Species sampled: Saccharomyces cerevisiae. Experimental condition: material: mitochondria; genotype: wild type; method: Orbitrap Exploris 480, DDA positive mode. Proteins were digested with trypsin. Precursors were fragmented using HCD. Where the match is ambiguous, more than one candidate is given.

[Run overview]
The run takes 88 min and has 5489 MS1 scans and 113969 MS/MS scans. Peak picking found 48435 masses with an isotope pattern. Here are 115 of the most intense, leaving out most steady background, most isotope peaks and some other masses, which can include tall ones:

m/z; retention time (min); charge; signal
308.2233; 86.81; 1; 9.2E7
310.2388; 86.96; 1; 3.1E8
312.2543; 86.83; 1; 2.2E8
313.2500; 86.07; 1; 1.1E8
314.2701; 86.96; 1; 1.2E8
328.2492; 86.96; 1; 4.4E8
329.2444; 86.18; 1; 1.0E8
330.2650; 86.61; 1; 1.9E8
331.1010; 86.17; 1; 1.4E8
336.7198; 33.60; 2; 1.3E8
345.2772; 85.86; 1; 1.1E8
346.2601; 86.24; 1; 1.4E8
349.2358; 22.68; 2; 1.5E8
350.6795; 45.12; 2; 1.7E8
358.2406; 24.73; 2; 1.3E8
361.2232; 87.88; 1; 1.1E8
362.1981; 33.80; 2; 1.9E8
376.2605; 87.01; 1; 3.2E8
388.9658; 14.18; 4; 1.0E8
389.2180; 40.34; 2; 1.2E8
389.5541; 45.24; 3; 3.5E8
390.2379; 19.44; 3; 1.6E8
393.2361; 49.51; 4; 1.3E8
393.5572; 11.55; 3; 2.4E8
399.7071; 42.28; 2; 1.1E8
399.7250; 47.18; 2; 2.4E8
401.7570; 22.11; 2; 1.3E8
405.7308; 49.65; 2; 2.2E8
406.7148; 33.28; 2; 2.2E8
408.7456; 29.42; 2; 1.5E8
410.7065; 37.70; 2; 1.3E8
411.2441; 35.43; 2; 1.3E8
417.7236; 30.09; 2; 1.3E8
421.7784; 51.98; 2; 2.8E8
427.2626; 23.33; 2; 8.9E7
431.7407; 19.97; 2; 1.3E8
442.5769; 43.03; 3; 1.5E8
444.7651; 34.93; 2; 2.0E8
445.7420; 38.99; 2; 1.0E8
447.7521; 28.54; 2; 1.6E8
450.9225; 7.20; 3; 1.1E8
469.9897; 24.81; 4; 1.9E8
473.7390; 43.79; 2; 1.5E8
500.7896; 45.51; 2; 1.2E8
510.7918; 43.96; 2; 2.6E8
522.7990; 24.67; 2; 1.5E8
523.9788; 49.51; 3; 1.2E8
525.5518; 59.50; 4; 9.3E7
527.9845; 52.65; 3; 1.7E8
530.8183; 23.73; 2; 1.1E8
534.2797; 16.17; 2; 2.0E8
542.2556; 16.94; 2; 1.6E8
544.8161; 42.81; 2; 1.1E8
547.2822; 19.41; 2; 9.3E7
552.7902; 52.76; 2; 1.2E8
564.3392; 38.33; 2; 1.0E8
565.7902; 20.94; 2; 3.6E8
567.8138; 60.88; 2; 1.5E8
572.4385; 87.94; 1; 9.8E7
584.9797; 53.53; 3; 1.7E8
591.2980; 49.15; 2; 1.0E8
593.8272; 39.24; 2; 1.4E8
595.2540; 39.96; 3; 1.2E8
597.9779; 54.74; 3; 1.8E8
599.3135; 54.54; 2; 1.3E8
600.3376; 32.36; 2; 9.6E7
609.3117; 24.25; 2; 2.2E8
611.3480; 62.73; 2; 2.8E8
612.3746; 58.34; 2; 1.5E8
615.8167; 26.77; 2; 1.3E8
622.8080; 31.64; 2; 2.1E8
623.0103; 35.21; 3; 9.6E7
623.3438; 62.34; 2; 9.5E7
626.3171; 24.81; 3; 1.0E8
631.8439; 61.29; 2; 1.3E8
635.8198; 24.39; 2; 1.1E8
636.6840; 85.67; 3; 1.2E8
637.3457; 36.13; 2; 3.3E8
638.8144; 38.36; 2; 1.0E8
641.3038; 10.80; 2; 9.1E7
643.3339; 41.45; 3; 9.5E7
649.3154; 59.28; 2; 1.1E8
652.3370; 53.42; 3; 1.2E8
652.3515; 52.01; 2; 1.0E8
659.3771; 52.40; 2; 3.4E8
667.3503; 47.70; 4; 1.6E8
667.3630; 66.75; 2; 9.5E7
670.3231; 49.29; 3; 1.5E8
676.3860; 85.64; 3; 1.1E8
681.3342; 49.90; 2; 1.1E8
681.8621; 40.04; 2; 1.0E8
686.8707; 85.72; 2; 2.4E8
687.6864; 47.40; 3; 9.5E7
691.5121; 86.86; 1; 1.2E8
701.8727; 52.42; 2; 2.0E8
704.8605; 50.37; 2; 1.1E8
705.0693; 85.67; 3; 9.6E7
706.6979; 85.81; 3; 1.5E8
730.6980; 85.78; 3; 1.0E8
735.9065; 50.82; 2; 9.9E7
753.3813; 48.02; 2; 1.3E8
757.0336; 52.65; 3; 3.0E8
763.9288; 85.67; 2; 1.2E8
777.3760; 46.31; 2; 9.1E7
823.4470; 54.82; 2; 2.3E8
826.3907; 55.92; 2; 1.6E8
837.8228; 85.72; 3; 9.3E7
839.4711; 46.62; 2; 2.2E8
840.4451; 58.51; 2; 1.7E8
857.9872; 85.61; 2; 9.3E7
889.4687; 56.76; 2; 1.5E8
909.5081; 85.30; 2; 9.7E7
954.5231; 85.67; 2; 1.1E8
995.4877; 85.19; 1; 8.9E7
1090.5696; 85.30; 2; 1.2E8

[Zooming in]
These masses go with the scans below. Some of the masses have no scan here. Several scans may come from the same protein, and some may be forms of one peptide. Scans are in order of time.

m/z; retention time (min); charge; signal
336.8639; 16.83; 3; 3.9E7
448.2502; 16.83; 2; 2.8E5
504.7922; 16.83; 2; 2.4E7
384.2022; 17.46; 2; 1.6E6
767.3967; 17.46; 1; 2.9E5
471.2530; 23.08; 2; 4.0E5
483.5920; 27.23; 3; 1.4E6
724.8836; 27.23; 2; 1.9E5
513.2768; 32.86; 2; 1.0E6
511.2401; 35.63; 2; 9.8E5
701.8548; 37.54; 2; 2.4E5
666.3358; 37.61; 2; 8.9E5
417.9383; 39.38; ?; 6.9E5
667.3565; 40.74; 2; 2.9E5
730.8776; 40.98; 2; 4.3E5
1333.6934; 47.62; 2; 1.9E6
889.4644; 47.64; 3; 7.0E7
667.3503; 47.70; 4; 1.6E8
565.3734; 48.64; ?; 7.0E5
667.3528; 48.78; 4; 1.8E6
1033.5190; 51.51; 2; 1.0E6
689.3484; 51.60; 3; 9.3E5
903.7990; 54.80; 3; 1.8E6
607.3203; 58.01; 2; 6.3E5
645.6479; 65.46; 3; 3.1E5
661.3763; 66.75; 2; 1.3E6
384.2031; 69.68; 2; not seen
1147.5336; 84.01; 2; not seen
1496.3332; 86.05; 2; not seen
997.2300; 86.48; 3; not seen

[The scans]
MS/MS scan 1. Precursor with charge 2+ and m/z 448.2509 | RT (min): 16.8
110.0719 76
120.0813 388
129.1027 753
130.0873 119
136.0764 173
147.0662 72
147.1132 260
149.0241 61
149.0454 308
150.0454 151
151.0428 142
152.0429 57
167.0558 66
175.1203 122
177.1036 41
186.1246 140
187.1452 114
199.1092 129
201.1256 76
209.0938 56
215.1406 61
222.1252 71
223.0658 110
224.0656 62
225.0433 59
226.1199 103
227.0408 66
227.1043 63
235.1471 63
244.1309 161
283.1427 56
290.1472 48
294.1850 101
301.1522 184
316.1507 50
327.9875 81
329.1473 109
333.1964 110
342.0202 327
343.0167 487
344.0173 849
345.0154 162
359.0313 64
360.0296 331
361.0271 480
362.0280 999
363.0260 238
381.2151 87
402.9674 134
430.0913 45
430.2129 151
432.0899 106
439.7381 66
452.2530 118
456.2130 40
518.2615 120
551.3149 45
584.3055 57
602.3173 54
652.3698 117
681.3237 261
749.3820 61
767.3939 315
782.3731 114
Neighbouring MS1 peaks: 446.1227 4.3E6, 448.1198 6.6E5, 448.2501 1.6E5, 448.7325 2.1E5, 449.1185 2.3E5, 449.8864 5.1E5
Candidates:
1. KDTVASFK - 99%
From: ATP synthase subunit beta, mitochondrial (ATP2, P00830)
Ions assigned: 129.1027 = y1-H2O; 120.0813 = immonium F; 767.3939 = y7; 147.1132 = y1; 244.1309 = b2; 130.0873 = y1-NH3; 452.2530 = y4; 652.3698 = y6; 226.1199 = b2-H2O; 294.1850 = y2; 381.2151 = y3; 439.7381 = precursor-NH3²⁺; 227.1043 = b2-NH3; 749.3820 = b7; 584.3055 = b6-H2O; 602.3173 = b6; 551.3149 = y5

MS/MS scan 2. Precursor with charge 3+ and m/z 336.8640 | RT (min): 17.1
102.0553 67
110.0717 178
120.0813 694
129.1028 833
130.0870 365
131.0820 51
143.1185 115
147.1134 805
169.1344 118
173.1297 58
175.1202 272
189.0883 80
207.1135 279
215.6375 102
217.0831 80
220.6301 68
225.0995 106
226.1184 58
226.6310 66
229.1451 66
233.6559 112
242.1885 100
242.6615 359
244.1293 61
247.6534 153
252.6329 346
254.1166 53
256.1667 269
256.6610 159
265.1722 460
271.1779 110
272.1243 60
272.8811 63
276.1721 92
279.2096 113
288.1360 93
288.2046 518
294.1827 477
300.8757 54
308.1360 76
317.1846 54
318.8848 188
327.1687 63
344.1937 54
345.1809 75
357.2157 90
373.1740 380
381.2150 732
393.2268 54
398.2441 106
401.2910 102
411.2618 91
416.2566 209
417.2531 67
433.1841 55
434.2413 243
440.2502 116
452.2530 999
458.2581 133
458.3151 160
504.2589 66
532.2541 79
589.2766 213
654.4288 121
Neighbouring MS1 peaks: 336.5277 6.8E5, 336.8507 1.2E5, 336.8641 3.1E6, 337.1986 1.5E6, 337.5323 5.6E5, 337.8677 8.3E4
Against scan 1, this peptide measures about 113.08 Da heavier. The two peak together, so the shorter may have broken off the longer in the ion source. The peaks in common include scan 1's y1, y2, y3 and y4. Shifted by that mass: that scan's b2 to 357.2157 (b3 here).
Candidates:
1. LKDTVASFK - 99%
From: ATP synthase subunit beta, mitochondrial (ATP2, P00830)
Ions assigned: 452.2530 = y4; 129.1028 = y1-H2O; 147.1134 = y1; 381.2150 = y3; 120.0813 = immonium F; 294.1827 = y2; 130.0870 = y1-NH3; 434.2413 = y4-H2O; 458.2581 = b4; 440.2502 = b4-H2O; 242.1885 = b2; 276.1721 = y2-H2O; 357.2157 = b3; 345.1809 = internal KDT; 220.6301 = b4-H2O²⁺; 226.6310 = y4²⁺; 327.1687 = internal KDT-H2O

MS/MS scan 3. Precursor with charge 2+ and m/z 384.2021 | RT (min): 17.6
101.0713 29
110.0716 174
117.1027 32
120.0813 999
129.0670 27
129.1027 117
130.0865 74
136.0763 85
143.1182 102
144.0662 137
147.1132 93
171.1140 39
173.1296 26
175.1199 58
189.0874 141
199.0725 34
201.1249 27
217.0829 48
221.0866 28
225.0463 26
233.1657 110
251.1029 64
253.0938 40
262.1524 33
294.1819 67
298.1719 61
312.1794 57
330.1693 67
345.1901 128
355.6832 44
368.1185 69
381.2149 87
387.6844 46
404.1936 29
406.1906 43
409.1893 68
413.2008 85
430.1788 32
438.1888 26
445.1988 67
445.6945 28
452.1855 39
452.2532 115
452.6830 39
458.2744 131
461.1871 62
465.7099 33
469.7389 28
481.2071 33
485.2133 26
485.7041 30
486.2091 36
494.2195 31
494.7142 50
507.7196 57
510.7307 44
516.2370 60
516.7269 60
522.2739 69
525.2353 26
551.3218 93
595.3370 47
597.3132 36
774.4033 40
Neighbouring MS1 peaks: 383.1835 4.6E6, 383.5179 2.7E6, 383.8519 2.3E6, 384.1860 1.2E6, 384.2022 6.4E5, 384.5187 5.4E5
Compared with scan 1, this peptide measures about 128.10 Da lighter. Shared peaks include scan 1's y1, y2, y3, y4 and y5.
Candidates:
1. DTVASFK - 95%
From: ATP synthase subunit beta, mitochondrial (ATP2, P00830)
Ions assigned: 120.0813 = immonium F; 189.0874 = a2; 129.1027 = y1-H2O; 452.2532 = y4; 147.1132 = y1; 551.3218 = y5; 381.2149 = y3; 130.0865 = y1-NH3; 294.1819 = y2; 217.0829 = b2; 199.0725 = b2-H2O

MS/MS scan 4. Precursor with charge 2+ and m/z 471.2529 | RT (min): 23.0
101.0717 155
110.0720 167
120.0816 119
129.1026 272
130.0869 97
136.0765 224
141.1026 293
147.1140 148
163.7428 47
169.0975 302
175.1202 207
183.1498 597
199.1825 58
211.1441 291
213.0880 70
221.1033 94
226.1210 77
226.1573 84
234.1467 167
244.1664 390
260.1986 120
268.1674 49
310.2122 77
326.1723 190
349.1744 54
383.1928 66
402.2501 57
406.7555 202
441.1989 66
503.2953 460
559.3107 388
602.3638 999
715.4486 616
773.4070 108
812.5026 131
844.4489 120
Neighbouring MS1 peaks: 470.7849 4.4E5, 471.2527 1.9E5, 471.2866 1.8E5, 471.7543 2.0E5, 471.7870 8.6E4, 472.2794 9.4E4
Candidates:
1. PAVDPLDSK - 99%
From: ATP synthase subunit beta, mitochondrial (ATP2, P00830)
Ions assigned: 559.3107 = y5; 169.0975 = b2; 141.1026 = a2; 129.1026 = y1-H2O; 326.1723 = internal DPL; 234.1467 = y2; 147.1140 = y1; 844.4489 = y8; 773.4070 = y7; 130.0869 = y1-NH3; 441.1989 = internal DPLD; 383.1928 = b4; 349.1744 = y3; 268.1674 = b3

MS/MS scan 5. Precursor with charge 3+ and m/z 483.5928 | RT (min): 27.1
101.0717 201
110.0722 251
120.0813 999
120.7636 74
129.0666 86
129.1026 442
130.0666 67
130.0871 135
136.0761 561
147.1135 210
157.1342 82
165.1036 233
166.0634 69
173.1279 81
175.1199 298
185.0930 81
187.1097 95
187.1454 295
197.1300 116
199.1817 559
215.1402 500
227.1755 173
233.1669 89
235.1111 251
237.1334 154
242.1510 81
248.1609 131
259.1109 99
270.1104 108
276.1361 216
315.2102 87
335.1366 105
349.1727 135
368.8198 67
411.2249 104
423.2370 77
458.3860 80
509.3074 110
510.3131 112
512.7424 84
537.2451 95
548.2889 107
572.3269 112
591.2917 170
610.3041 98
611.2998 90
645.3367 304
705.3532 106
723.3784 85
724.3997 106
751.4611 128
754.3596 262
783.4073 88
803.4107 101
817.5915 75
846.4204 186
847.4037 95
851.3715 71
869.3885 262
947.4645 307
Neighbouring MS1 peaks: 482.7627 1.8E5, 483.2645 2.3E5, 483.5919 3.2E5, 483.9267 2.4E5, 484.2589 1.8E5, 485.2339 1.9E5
Candidates:
1. ILFQTSNPHYTK - 99%
From: Mitochondrial carrier protein LEU5 (LEU5, P38702)
Ions assigned: 120.0813 = immonium F; 136.0761 = immonium Y; 199.1817 = a2; 129.1026 = y1-H2O; 947.4645 = y8; 645.3367 = y5; 110.0722 = immonium H; 147.1135 = y1; 101.0717 = immonium Q; 846.4204 = y7; 227.1755 = b2; 130.0871 = y1-NH3; 248.1609 = y2; 548.2889 = y4; 411.2249 = y3

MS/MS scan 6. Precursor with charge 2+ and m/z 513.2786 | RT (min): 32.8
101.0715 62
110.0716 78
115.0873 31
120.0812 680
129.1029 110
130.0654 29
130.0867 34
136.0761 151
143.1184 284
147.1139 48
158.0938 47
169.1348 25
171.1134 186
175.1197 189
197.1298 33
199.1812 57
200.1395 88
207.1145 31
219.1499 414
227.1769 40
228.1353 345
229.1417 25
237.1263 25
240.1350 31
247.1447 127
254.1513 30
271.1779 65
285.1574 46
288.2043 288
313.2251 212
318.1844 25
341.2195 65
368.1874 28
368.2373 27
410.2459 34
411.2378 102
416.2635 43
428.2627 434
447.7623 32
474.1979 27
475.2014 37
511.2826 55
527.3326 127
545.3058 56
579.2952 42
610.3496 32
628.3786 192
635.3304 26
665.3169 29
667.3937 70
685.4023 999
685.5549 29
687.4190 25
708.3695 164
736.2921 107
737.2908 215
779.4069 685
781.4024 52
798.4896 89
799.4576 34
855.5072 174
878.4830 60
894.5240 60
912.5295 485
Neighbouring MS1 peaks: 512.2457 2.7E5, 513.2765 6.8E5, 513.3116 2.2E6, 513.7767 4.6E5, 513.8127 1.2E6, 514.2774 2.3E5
Candidates:
1. FVAYEQIR - 99%
From: Mitochondrial carrier protein LEU5 (LEU5, P38702)
Ions assigned: 779.4069 = y6; 120.0812 = immonium F; 219.1499 = a2; 288.2043 = y2; 175.1197 = y1; 708.3695 = y5; 136.0761 = immonium Y; 247.1447 = b2; 271.1779 = y2-NH3; 101.0715 = immonium Q; 878.4830 = y7; 545.3058 = y4; 158.0938 = y1-NH3; 416.2635 = y3; 318.1844 = b3
Likely also present: RAPWVQLGDKPIR, 3+, precursor 512.63. Ions: 511.2826 = b4; 610.3496 = b5; 628.3786 = y5; 685.4023 = y6; 798.4896 = y7

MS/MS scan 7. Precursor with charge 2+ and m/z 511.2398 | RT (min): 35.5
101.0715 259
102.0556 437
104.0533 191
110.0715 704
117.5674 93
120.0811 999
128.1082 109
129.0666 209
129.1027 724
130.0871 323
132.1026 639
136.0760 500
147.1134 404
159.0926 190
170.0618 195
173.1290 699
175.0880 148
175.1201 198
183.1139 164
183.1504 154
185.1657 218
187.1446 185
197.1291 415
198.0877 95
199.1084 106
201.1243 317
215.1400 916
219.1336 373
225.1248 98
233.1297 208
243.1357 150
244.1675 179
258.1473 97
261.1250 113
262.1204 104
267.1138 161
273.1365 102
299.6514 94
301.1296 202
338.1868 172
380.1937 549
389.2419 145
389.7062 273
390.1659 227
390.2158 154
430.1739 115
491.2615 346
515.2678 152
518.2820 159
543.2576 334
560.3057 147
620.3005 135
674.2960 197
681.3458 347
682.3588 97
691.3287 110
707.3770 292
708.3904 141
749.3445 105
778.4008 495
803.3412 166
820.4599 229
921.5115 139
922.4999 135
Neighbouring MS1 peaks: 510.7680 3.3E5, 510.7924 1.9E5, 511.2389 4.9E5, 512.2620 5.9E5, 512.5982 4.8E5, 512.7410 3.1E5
Candidates:
1. IEHYMESI - 99%
From: MIOREX complex component 12 (MRX12, P47084)
Ions assigned: 215.1400 = a2; 110.0715 = immonium H; 132.1026 = y1; 380.1937 = b3; 136.0760 = immonium Y; 102.0556 = immonium E; 219.1336 = y2; 543.2576 = b4; 201.1243 = y2-H2O; 390.1659 = y6²⁺; 674.2960 = b5; 104.0533 = immonium M; 803.3412 = b6; 243.1357 = b2; 430.1739 = internal EHY; 225.1248 = b2-H2O
Likely also present: VTLFNTTPK, 2+, precursor 510.79. Ions: 147.1134 = y1; 244.1675 = y2; 560.3057 = y5; 707.3770 = y6; 820.4599 = y7; 921.5115 = y8

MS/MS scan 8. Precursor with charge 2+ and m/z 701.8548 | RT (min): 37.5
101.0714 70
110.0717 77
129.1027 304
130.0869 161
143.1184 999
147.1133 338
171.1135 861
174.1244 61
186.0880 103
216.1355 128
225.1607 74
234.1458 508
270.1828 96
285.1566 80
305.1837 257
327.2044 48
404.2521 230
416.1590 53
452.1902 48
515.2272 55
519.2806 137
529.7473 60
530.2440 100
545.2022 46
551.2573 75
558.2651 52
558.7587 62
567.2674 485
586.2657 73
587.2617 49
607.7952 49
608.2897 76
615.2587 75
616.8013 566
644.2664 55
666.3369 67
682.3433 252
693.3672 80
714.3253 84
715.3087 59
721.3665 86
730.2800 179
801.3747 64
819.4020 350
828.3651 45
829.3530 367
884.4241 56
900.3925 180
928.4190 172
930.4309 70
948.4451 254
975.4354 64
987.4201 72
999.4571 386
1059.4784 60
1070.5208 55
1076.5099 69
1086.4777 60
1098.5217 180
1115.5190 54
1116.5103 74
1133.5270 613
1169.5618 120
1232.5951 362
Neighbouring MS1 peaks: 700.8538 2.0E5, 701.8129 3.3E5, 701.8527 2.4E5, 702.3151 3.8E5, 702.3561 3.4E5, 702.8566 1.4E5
Candidates:
1. AVVGQEHYDVASK - 99%
From: ATP synthase subunit beta, mitochondrial (ATP2, P00830)
Ions assigned: 143.1184 = a2; 171.1135 = b2; 1133.5270 = y10; 616.8013 = y11²⁺; 234.1458 = y2; 567.2674 = y10²⁺; 999.4571 = b9; 1232.5951 = y11; 819.4020 = y7; 147.1133 = y1; 129.1027 = y1-H2O; 305.1837 = y3; 948.4451 = y8; 682.3433 = y6; 404.2521 = y4; 1098.5217 = b10; 130.0869 = y1-NH3; 519.2806 = y5; 216.1355 = y2-H2O; 1169.5618 = b11; 186.0880 = internal GQ; 530.2440 = y9-NH3²⁺; 270.1828 = b3; 721.3665 = b7; 693.3672 = a7; 285.1566 = internal VGQ; 110.0717 = immonium H; 608.2897 = y11-NH3²⁺; 1116.5103 = y10-NH3; 101.0714 = immonium Q; 930.4309 = y8-H2O; 1076.5099 = y9; 666.3369 = y12²⁺; 558.7587 = y10-NH3²⁺; 1059.4784 = y9-NH3; 529.7473 = y9-H2O²⁺; 884.4241 = b8; 515.2272 = internal HYDV; 1115.5190 = y10-H2O; 416.1590 = internal HYD; 558.2651 = y10-H2O²⁺; 607.7952 = y11-H2O²⁺; 327.2044 = b4; 452.1902 = internal GQEH; 545.2022 = internal EHYD

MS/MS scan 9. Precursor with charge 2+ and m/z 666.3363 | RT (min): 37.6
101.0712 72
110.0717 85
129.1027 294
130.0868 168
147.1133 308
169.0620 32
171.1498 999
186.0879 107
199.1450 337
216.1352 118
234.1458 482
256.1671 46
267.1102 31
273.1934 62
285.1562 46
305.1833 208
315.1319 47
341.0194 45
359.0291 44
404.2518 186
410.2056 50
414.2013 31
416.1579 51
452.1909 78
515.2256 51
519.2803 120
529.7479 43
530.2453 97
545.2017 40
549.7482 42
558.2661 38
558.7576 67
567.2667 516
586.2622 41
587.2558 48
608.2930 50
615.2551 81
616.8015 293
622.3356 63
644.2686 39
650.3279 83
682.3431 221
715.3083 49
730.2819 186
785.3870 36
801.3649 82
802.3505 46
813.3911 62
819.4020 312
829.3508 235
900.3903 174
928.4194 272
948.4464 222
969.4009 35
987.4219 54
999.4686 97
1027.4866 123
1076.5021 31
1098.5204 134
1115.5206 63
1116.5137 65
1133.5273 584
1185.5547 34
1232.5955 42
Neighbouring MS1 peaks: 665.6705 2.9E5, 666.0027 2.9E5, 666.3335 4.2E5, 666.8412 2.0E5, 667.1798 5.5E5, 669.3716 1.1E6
Compared with scan 8, the neutral mass is about 71.04 Da lighter. Shared peaks include scan 8's y6, y7, y8, y9, y10, y10²⁺, y11 and y11²⁺. Shifted by that mass: that scan's b3 to 199.1450 (b2 here), b4 to 256.1671 (b3 here), b7 to 650.3279 (b6 here), b8 to 813.3911 (b7 here), b9 to 928.4194 (b8 here).
Candidates:
1. VVGQEHYDVASK - 99%
From: ATP synthase subunit beta, mitochondrial (ATP2, P00830)
Ions assigned: 171.1498 = a2; 1133.5273 = y10; 567.2667 = y10²⁺; 234.1458 = y2; 199.1450 = b2; 819.4020 = y7; 147.1133 = y1; 129.1027 = y1-H2O; 616.8015 = y11²⁺; 928.4194 = b8; 948.4464 = y8; 682.3431 = y6; 305.1833 = y3; 404.2518 = y4; 130.0868 = y1-NH3; 1098.5204 = b10; 1027.4866 = b9; 519.2803 = y5; 216.1352 = y2-H2O; 186.0879 = internal GQ; 530.2453 = y9-NH3²⁺; 110.0717 = immonium H; 650.3279 = b6; 452.1909 = internal GQEH; 101.0712 = immonium Q; 558.7576 = y10-NH3²⁺; 1115.5206 = y10-H2O; 622.3356 = a6; 813.3911 = b7; 515.2256 = internal HYDV; 416.1579 = internal HYD; 410.2056 = y7²⁺; 608.2930 = y11-NH3²⁺; 315.1319 = internal GQE; 285.1562 = internal VGQ; 256.1671 = b3; 529.7479 = y9-H2O²⁺; 1232.5955 = y11; 545.2017 = internal EHYD; 558.2661 = y10-H2O²⁺; 1185.5547 = b11; 1076.5021 = y9; 267.1102 = internal EH; 414.2013 = internal VGQE

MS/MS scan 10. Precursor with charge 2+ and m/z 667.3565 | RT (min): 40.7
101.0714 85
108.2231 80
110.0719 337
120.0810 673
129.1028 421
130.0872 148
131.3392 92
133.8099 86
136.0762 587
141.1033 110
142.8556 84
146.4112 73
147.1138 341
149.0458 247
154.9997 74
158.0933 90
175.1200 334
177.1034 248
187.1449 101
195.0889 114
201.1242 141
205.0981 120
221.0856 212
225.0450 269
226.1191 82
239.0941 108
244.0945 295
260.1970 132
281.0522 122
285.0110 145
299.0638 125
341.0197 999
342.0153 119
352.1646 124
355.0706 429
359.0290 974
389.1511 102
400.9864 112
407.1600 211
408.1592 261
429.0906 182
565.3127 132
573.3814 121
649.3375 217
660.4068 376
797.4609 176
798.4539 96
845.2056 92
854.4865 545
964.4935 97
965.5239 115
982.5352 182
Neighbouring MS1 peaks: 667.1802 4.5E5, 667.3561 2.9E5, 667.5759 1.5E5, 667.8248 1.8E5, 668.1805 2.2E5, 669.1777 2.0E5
Candidates:
1. GFFQGHSATLLR - 99%
From: Mitochondrial carrier protein LEU5 (LEU5, P38702)
Ions assigned: 120.0810 = immonium F; 854.4865 = y8; 660.4068 = y6; 110.0719 = immonium H; 175.1200 = y1; 177.1034 = a2; 797.4609 = y7; 565.3127 = y10²⁺; 352.1646 = b3; 573.3814 = y5; 205.0981 = b2; 965.5239 = y9-NH3; 158.0933 = y1-NH3; 101.0714 = immonium Q

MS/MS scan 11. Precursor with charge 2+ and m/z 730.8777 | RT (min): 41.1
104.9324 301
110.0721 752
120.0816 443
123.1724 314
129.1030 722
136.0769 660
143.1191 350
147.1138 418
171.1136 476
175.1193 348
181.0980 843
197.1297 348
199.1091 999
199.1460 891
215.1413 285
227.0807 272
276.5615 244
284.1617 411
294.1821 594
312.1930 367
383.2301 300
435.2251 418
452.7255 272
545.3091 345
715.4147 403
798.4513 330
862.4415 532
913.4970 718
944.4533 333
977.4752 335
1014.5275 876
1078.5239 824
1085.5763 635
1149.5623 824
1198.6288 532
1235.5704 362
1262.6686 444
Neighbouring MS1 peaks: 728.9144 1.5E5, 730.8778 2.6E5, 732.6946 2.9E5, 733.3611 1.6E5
Candidates:
1. PTLATDM[Oxidation]GLLQER - 99%
From: ATP synthase subunit beta, mitochondrial (ATP2, P00830)
Ions assigned: 199.1091 = b2; 1014.5275 = y9-CH4SO; 181.0980 = b2-H2O; 1078.5239 = y9; 1149.5623 = y10; 294.1821 = b3-H2O; 862.4415 = y7; 171.1136 = a2; 715.4147 = y6; 312.1930 = b3; 175.1193 = y1; 545.3091 = y4; 977.4752 = y8; 798.4513 = y7-CH4SO; 383.2301 = b4

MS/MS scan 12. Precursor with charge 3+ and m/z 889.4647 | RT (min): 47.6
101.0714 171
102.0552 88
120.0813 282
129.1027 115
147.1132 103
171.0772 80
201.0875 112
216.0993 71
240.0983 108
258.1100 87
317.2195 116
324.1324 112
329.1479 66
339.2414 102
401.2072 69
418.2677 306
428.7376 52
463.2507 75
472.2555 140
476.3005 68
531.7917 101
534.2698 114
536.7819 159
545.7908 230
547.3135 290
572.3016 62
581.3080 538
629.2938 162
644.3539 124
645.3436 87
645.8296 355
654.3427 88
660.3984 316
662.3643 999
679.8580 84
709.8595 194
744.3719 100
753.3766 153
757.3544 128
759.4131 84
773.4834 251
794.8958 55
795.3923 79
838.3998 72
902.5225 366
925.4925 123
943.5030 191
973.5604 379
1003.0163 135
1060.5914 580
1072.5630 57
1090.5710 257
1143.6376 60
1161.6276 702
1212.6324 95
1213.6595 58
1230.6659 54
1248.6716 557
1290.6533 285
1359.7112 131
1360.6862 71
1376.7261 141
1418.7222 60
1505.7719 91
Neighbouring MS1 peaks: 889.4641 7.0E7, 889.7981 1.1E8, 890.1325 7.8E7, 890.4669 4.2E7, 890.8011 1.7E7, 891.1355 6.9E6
Candidates:
1. KPIHADPPSFAEQSTSAEILETGIK - 99%
From: ATP synthase subunit beta, mitochondrial (ATP2, P00830)
Ions assigned: 662.3643 = b6; 1060.5914 = y10; 1248.6716 = y12; 581.3080 = b11²⁺; 973.5604 = y9; 902.5225 = y8; 645.8296 = b12²⁺; 660.3984 = y6; 418.2677 = y4; 547.3135 = y5; 1290.6533 = b12; 120.0813 = immonium F; 1090.5710 = b10; 773.4834 = y7; 545.7908 = b10²⁺; 709.8595 = b13²⁺; 943.5030 = b9; 101.0714 = immonium Q; 629.2938 = internal PPSFAE; 536.7819 = b10-H2O²⁺; 753.3766 = b14²⁺; 1376.7261 = y13; 472.2555 = b9²⁺; 1003.0163 = y19²⁺; 1359.7112 = y13-NH3; 644.3539 = b6-H2O; 925.4925 = b9-H2O; 317.2195 = y3; 129.1027 = y1-H2O; 534.2698 = internal PIHAD; 324.1324 = internal HAD; 201.0875 = internal AE; 240.0983 = internal EQ-H2O; 147.1132 = y1; 339.2414 = b3; 744.3719 = b14-H2O²⁺; 1505.7719 = y14; 102.0552 = immonium E; 645.3436 = b6-NH3; 258.1100 = internal EQ; 679.8580 = y13-H2O²⁺; 759.4131 = b7; 795.3923 = b15-NH3²⁺; 463.2507 = b9-H2O²⁺; 216.0993 = internal QS; 401.2072 = internal SAEI; 476.3005 = b4; 329.1479 = internal AEQ; 572.3016 = b11-H2O²⁺; 1418.7222 = b13; 1143.6376 = y11-H2O; 1072.5630 = b10-H2O; 794.8958 = b15-H2O²⁺; 1230.6659 = y12-H2O; 428.7376 = b8²⁺

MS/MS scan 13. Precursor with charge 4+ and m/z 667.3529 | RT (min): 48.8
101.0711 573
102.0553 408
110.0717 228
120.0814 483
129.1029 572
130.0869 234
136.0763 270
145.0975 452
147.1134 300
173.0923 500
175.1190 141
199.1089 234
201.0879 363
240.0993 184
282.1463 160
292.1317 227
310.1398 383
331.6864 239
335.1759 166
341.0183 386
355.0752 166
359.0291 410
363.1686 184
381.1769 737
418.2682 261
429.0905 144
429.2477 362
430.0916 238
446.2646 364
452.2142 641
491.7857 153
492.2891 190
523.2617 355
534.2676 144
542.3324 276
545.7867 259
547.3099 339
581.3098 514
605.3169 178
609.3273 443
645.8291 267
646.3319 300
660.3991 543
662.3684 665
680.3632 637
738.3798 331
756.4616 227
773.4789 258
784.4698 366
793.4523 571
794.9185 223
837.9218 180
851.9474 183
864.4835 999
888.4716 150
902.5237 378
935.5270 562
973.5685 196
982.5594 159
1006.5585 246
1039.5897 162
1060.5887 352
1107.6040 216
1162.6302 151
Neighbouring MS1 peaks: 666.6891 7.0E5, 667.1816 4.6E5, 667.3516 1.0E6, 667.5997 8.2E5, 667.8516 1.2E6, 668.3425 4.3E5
The same neutral mass as scan 12, at another charge. Shared peaks include that scan's y1, y4, y5, y6, y7, y8, y9 and y10.
Candidates:
1. KPIHADPPSFAEQSTSAEILETGIK - 99%
From: ATP synthase subunit beta, mitochondrial (ATP2, P00830)
Ions assigned: 381.1769 = internal ADPP; 662.3684 = b6; 680.3632 = y13-NH3²⁺; 101.0711 = immonium Q; 129.1029 = y1-H2O; 660.3991 = y6; 581.3098 = b11²⁺; 120.0814 = immonium F; 102.0553 = immonium E; 310.1398 = internal DPP; 902.5237 = y8; 1060.5887 = y10; 547.3099 = y5; 646.3319 = b12²⁺ 13C; 147.1134 = y1; 645.8291 = b12²⁺; 418.2682 = y4; 545.7867 = b10²⁺; 773.4789 = y7; 331.6864 = b6²⁺; 130.0869 = y1-NH3; 110.0717 = immonium H; 756.4616 = y7-NH3; 973.5685 = y9; 282.1463 = internal PPS; 534.2676 = internal PIHAD

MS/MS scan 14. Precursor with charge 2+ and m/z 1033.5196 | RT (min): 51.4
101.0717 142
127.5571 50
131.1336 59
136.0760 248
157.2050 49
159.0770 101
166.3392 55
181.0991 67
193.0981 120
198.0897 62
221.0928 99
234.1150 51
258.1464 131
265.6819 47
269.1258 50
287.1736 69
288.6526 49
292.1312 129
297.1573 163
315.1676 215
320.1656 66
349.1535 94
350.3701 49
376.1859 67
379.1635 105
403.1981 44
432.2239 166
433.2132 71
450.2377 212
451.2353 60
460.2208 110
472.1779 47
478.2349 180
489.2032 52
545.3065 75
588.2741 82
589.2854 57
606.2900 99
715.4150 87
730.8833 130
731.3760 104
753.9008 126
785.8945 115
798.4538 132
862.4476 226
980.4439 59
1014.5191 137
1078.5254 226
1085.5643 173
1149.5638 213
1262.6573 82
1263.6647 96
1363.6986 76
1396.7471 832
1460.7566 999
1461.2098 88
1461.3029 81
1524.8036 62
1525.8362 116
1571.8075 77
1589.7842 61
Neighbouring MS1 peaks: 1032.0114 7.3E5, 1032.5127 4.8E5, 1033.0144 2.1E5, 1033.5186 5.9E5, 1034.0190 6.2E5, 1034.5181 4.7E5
Relative to scan 11, the neutral mass is about 605.28 Da heavier. Recurring here: that scan's y4, y6, y7, y9 and y10.
Candidates:
1. SAVGYQPTLATDM[Oxidation]GLLQER - 99%
From: ATP synthase subunit beta, mitochondrial (ATP2, P00830)
Ions assigned: 1460.7566 = y13; 1396.7471 = y13-CH4SO; 136.0760 = immonium Y; 862.4476 = y7; 1078.5254 = y9; 315.1676 = b4; 1149.5638 = y10; 450.2377 = a5; 478.2349 = b5; 1085.5643 = y10-CH4SO; 432.2239 = y3; 297.1573 = b4-H2O; 101.0717 = immonium Q; 798.4538 = y7-CH4SO; 258.1464 = b3; 730.8833 = y13²⁺; 292.1312 = internal YQ; 193.0981 = internal GY-CO; 785.8945 = y14-H2O²⁺; 460.2208 = b5-H2O; 159.0770 = b2; 221.0928 = internal GY; 606.2900 = b6; 1263.6647 = y11 13C; 349.1535 = internal GYQ; 715.4150 = y6; 1262.6573 = y11; 588.2741 = b6-H2O; 1363.6986 = y12; 545.3065 = y4; 287.1736 = a4; 1524.8036 = y14-CH4SO

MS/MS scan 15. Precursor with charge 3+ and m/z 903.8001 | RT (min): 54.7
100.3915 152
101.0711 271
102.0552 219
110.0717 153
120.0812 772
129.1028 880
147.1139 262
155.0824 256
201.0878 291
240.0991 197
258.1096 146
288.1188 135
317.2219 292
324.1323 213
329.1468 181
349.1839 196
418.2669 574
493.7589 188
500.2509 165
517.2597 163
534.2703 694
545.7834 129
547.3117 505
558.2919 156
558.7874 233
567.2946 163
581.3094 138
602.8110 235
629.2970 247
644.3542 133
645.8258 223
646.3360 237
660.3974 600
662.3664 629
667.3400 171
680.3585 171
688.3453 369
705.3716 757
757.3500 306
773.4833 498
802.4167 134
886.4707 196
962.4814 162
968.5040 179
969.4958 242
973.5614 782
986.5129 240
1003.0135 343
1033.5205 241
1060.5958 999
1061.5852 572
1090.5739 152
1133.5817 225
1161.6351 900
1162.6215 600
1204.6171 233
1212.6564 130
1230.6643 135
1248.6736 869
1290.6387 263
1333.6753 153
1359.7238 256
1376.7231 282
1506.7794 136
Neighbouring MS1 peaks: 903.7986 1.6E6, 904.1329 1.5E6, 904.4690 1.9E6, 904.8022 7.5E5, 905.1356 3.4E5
Compared with scan 13, this peptide measures about 43.00 Da heavier. Recurring here: that scan's y1, y4, y5, y6, y7, y9 and y10. Shifted by that mass, divided by the ion's charge: scan 13's b6 to 705.3716, b10²⁺ to 567.2946, b11²⁺ to 602.8110, b12²⁺ to 667.3400.
Candidates:
1. [Carbamyl]-KPIHADPPSFAEQSTSAEILETGIK - 70%
2. K[Carbamyl]PIHADPPSFAEQSTSAEILETGIK - 5%
3. something unlisted - 25%
These differ only in where the modification sits.
From: ATP synthase subunit beta, mitochondrial (ATP2, P00830), if the peptide is right
Ions assigned, assuming the first: 1060.5958 = y10; 1161.6351 = y11; 129.1028 = y1-H2O; 1248.6736 = y12; 973.5614 = y9; 120.0812 = immonium F; 705.3716 = b6; 534.2703 = internal PIHAD; 660.3974 = y6; 418.2669 = y4; 547.3117 = y5; 773.4833 = y7; 688.3453 = b6-NH3; 1003.0135 = y19²⁺; 317.2219 = y3; 201.0878 = internal AE; 1376.7231 = y13; 101.0711 = immonium Q; 147.1139 = y1; 629.2970 = internal PPSFAE; 969.4958 = b9-NH3; 986.5129 = b9; 602.8110 = b11²⁺; 558.7874 = b10-NH3²⁺; 1204.6171 = b11; 1133.5817 = b10; 102.0552 = immonium E; 324.1323 = internal HAD; 240.0991 = internal EQ-H2O; 493.7589 = b9²⁺; 329.1468 = internal AEQ; 968.5040 = b9-H2O; 680.3585 = y13-NH3²⁺; 667.3400 = b12²⁺; 500.2509 = internal PPSFA; 567.2946 = b10²⁺; 558.2919 = b10-H2O²⁺; 1333.6753 = b12; 110.0717 = immonium H; 258.1096 = internal EQ; 288.1188 = internal SAE; 1230.6643 = y12-H2O; 802.4167 = b7

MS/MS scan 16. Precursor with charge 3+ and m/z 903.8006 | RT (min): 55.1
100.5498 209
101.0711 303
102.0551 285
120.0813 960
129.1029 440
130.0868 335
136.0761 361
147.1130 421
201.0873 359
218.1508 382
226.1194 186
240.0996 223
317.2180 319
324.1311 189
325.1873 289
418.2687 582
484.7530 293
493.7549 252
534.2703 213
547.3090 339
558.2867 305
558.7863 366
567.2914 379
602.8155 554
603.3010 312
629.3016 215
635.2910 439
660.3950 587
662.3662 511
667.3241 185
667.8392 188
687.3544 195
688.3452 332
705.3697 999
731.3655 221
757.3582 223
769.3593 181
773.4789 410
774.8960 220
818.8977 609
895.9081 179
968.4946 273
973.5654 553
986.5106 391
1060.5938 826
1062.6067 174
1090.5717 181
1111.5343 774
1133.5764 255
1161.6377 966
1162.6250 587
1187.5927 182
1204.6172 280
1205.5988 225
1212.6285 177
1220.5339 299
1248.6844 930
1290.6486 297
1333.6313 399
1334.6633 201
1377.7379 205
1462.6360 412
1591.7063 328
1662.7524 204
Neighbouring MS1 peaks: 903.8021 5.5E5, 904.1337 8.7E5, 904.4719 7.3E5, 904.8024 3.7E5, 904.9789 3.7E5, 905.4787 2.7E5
Relative to scan 13, this peptide measures about 43.00 Da heavier. The peaks in common include that scan's y1, y4, y5, y6, y7, y9 and y10. Moved by the same mass, divided by the ion's charge: that scan's b6 to 705.3697, b10²⁺ to 567.2914, b11²⁺ to 602.8155, b12²⁺ to 667.3241.
Candidates:
1. [Carbamyl]-KPIHADPPSFAEQSTSAEILETGIK - 85%
2. something unlisted - 15%
From: ATP synthase subunit beta, mitochondrial (ATP2, P00830)
Ions assigned: 705.3697 = b6; 1161.6377 = y11; 120.0813 = immonium F; 1248.6844 = y12; 1060.5938 = y10; 660.3950 = y6; 418.2687 = y4; 602.8155 = b11²⁺; 973.5654 = y9; 129.1029 = y1-H2O; 147.1130 = y1; 773.4789 = y7; 986.5106 = b9; 567.2914 = b10²⁺; 558.7863 = b10-NH3²⁺; 201.0873 = internal AE; 547.3090 = y5; 130.0868 = y1-NH3; 688.3452 = b6-NH3; 317.2180 = y3; 558.2867 = b10-H2O²⁺; 101.0711 = immonium Q; 484.7530 = b9-H2O²⁺; 102.0551 = immonium E; 1204.6172 = b11; 968.4946 = b9-H2O; 1133.5764 = b10; 493.7549 = b9²⁺; 731.3655 = b13²⁺; 534.2703 = internal PIHAD; 687.3544 = b6-H2O; 324.1311 = internal HAD; 667.3241 = b12²⁺; 1187.5927 = b11-NH3

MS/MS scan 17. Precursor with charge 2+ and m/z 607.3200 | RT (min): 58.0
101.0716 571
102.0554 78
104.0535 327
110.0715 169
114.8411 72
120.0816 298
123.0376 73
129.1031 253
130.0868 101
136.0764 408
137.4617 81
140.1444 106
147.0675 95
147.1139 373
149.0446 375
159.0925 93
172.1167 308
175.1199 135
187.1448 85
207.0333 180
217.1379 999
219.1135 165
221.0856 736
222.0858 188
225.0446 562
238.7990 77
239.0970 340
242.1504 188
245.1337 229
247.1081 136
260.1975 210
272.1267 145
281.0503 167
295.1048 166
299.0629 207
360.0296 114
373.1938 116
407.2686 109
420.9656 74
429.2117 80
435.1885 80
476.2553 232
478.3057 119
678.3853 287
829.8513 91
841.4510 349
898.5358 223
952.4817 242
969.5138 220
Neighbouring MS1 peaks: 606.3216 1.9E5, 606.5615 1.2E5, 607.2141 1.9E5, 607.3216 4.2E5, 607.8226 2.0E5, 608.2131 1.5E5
Candidates:
1. MLQYAEAFIK - 99%
From: MIOREX complex component 12 (MRX12, P47084)
Ions assigned: 217.1379 = a2; 101.0716 = immonium Q; 136.0764 = immonium Y; 147.1139 = y1; 841.4510 = y7; 104.0535 = immonium M; 120.0816 = immonium F; 678.3853 = y6; 129.1031 = y1-H2O; 952.4817 = y8-NH3; 476.2553 = y8-H2O²⁺; 245.1337 = b2; 969.5138 = y8; 260.1975 = y2; 242.1504 = internal LQ; 219.1135 = internal AF; 272.1267 = internal AEA; 478.3057 = y4; 373.1938 = b3; 407.2686 = y3; 130.0868 = y1-NH3; 435.1885 = internal YAEA; 102.0554 = immonium E

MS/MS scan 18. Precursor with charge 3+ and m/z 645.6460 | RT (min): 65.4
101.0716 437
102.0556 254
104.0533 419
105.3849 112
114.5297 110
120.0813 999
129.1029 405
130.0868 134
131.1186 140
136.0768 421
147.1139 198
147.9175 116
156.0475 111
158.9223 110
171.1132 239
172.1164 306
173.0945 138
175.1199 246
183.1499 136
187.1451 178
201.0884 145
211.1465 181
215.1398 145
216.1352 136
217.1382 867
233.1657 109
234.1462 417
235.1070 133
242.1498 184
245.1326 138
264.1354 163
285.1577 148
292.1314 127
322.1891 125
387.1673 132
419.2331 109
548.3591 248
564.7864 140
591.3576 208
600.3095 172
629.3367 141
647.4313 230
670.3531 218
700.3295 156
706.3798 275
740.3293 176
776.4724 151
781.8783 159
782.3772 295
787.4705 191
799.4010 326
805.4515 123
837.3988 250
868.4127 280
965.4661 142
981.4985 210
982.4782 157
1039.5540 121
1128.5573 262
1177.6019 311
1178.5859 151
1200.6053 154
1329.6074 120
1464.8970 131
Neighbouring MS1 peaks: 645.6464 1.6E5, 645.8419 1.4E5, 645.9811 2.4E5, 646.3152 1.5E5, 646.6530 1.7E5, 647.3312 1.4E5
Relative to scan 17, this peptide measures about 721.29 Da heavier. The peaks in common include that scan's b2 and y1. Moved by the same mass: scan 17's y2 to 981.4985 (y8 here), y3 to 1128.5573 (y9 here).
Candidates:
1. MLQYAEAFIKEDFDSK - 99%
From: MIOREX complex component 12 (MRX12, P47084)
Ions assigned: 120.0813 = immonium F; 217.1382 = a2; 101.0716 = immonium Q; 136.0768 = immonium Y; 104.0533 = immonium M; 234.1462 = y2; 129.1029 = y1-H2O; 1177.6019 = b10-H2O; 782.3772 = y13²⁺ 13C; 868.4127 = y7; 1128.5573 = y9; 102.0556 = immonium E; 837.3988 = y14-NH3²⁺; 981.4985 = y8; 147.1139 = y1; 242.1498 = internal LQ; 600.3095 = y10²⁺; 264.1354 = internal QY-CO; 781.8783 = y13²⁺; 1178.5859 = b10-NH3; 201.0884 = internal AE; 564.7864 = y9²⁺; 173.0945 = internal AE-CO; 245.1326 = b2; 216.1352 = y2-H2O; 130.0868 = y1-NH3; 292.1314 = internal QY

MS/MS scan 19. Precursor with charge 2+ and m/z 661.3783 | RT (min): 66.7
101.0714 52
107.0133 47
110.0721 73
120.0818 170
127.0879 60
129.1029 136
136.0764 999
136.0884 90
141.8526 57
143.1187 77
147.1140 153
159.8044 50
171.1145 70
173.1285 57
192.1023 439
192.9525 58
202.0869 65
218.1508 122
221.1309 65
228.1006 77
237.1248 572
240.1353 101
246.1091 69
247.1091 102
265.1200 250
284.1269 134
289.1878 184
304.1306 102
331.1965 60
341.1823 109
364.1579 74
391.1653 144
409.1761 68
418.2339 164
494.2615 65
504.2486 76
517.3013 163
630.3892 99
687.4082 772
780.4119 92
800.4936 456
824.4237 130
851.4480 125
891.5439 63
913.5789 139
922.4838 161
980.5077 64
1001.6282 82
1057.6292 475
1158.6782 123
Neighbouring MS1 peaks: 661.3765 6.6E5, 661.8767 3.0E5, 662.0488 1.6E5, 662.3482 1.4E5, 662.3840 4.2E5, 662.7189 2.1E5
Candidates:
1. YTGSLIGLVEAAK - 99%
From: Mitochondrial carrier protein LEU5 (LEU5, P38702)
Ions assigned: 136.0764 = immonium Y; 687.4082 = y7; 237.1248 = a2; 1057.6292 = y11; 800.4936 = y8; 265.1200 = b2; 289.1878 = y3; 418.2339 = y4; 517.3013 = y5; 147.1140 = y1; 391.1653 = b4-H2O; 913.5789 = y9; 129.1029 = y1-H2O; 1158.6782 = y12; 218.1508 = y2; 247.1091 = b2-H2O; 304.1306 = b3-H2O; 630.3892 = y6; 228.1006 = internal TGS-H2O; 143.1187 = internal IG-CO; 504.2486 = b5-H2O; 171.1145 = internal IG; 246.1091 = internal TGS; 409.1761 = b4

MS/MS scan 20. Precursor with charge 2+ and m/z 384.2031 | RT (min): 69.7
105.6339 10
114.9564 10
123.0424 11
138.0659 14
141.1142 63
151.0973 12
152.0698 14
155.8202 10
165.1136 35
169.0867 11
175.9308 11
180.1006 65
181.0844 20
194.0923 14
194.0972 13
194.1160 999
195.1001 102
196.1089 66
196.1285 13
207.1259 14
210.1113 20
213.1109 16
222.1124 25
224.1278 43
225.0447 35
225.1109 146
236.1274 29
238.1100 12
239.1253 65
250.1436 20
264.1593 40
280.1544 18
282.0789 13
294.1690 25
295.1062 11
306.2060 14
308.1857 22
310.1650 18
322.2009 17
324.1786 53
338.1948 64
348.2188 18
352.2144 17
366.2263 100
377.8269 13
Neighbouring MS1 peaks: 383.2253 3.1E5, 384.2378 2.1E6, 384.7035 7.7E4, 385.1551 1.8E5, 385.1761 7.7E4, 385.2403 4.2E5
Candidates: unidentified

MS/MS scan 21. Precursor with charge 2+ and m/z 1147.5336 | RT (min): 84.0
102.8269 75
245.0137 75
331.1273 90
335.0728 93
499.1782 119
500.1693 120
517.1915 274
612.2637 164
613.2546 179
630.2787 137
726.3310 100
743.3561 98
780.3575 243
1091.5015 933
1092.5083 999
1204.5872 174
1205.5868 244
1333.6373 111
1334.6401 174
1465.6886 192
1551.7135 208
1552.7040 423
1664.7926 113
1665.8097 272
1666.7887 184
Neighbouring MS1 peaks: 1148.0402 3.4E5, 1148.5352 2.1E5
Candidates:
1. TDNADILSMEIPVDMMQSAGR - 90%
From: Small ribosomal subunit protein bS21m (MRP21, P38175)
Ions assigned: 1092.5083 = y10 13C; 1091.5015 = y10; 517.1915 = b5; 1205.5868 = y11 13C; 780.3575 = y7; 1551.7135 = y14; 613.2546 = b6-NH3; 1334.6401 = y12 13C; 1204.5872 = y11; 612.2637 = b6-H2O; 630.2787 = b6; 500.1693 = b5-NH3; 499.1782 = b5-H2O; 1664.7926 = y15; 1333.6373 = y12; 726.3310 = b7-NH3; 743.3561 = b7; 331.1273 = b3

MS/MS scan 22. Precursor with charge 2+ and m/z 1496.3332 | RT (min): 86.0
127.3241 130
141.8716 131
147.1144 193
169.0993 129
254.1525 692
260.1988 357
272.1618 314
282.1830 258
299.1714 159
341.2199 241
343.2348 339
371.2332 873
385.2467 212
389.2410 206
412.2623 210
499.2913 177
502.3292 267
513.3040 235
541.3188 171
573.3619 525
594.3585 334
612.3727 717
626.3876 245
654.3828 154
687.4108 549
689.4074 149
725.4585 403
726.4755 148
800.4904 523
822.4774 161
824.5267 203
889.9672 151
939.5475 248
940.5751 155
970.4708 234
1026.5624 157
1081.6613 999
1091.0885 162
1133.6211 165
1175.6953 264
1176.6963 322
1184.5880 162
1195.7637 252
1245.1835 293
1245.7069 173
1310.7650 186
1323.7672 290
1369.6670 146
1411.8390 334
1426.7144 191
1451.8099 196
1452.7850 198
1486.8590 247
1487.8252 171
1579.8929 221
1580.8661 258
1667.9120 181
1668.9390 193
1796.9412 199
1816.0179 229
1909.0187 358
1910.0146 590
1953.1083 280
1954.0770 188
Candidates:
1. VTAVIGAIVDVHFEQ[Deamidated]SELPAILNALEIK as its M+1 isotope - 90%
From: ATP synthase subunit beta, mitochondrial (ATP2, P00830)
Ions assigned: 1081.6613 = y10; 371.2332 = b4; 612.3727 = b7; 254.1525 = b3-H2O; 1910.0146 = b18; 687.4108 = y6; 573.3619 = y5; 800.4904 = y7; 725.4585 = b8; 260.1988 = y2; 343.2348 = a4; 594.3585 = b7-H2O; 1176.6963 = b12 13C; 272.1618 = b3; 1245.1835 = b24²⁺; 1323.7672 = y12; 502.3292 = y4; 1175.6953 = b12; 1580.8661 = b15; 282.1830 = internal LPA; 939.5475 = b10; 1486.8590 = precursor-H2O²⁺; 341.2199 = internal ILN; 1816.0179 = y16; 385.2467 = internal TAVI; 389.2410 = y3; 824.5267 = b9; 1796.9412 = b17; 1451.8099 = b14; 1668.9390 = y15; 147.1144 = y1; 1133.6211 = y20²⁺; 299.1714 = internal LNA; 1026.5624 = y18²⁺; 889.9672 = b17-H2O²⁺; 169.0993 = internal PA

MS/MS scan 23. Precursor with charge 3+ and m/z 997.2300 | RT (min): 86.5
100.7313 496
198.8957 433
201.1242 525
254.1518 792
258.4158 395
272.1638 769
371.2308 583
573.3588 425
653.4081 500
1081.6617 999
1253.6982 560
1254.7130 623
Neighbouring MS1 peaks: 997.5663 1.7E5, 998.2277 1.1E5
Candidates:
1. VTAVIGAIVDVHFEQSELPAILNALEIK - 60%
2. something unlisted - 40%
From: ATP synthase subunit beta, mitochondrial (ATP2, P00830), if the peptide is right
Ions assigned: 1081.6617 = y10; 254.1518 = b3-H2O; 272.1638 = b3; 371.2308 = b4; 1253.6982 = y23²⁺; 201.1242 = b2; 573.3588 = y5

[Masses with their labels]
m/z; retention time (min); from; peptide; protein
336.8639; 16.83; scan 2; LKDTVASFK; ATP2
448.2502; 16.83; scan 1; KDTVASFK; ATP2
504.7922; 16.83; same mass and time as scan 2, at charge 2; LKDTVASFK; ATP2
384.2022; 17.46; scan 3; DTVASFK; ATP2
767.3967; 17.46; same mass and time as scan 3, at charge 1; DTVASFK; ATP2
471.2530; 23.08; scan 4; PAVDPLDSK; ATP2
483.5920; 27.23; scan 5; ILFQTSNPHYTK; LEU5
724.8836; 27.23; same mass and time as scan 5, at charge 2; ILFQTSNPHYTK; LEU5
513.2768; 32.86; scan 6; FVAYEQIR; LEU5
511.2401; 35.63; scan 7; IEHYMESI; MRX12
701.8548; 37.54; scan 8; AVVGQEHYDVASK; ATP2
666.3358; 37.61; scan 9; VVGQEHYDVASK; ATP2
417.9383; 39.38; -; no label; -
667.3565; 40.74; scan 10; GFFQGHSATLLR; LEU5
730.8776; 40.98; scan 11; PTLATDM[Oxidation]GLLQER; ATP2
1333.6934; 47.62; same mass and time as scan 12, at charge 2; KPIHADPPSFAEQSTSAEILETGIK; ATP2
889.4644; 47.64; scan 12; KPIHADPPSFAEQSTSAEILETGIK; ATP2
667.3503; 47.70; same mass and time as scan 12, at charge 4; KPIHADPPSFAEQSTSAEILETGIK; ATP2
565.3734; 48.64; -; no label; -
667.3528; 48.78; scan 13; KPIHADPPSFAEQSTSAEILETGIK; ATP2
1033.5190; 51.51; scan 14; SAVGYQPTLATDM[Oxidation]GLLQER; ATP2
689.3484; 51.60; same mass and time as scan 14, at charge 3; SAVGYQPTLATDM[Oxidation]GLLQER; ATP2
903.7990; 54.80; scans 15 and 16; [Carbamyl]-KPIHADPPSFAEQSTSAEILETGIK; ATP2
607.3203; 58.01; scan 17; MLQYAEAFIK; MRX12
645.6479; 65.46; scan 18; MLQYAEAFIKEDFDSK; MRX12
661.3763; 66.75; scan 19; YTGSLIGLVEAAK; LEU5
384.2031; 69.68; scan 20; no label; -
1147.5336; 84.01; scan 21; TDNADILSMEIPVDMMQSAGR; MRP21
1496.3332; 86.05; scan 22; VTAVIGAIVDVHFEQ[Deamidated]SELPAILNALEIK as its M+1 isotope; ATP2
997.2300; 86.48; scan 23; VTAVIGAIVDVHFEQSELPAILNALEIK (uncertain); ATP2, if the peptide is right

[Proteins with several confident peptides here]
- Scans 1, 2, 3, 4, 8, 9, 11, 12, 13, 14, 16 and 22: 10 peptides of ATP synthase subunit beta, mitochondrial (ATP2, P00830). These scans cover residues 46-73, 148-172, 310-328, 379-387, 394-406 and 467-475 of its 511 residues. Scans 15 and 23 may belong here too.
- Scans 5, 6, 10 and 19: 4 peptides of Mitochondrial carrier protein LEU5 (LEU5, P38702). These scans cover residues 59-83, 93-104 and 113-120 of its 357 residues.
- Scans 7, 17 and 18: 3 peptides of MIOREX complex component 12 (MRX12, P47084). These scans cover residues 386-401 and 512-519 of its 519 residues.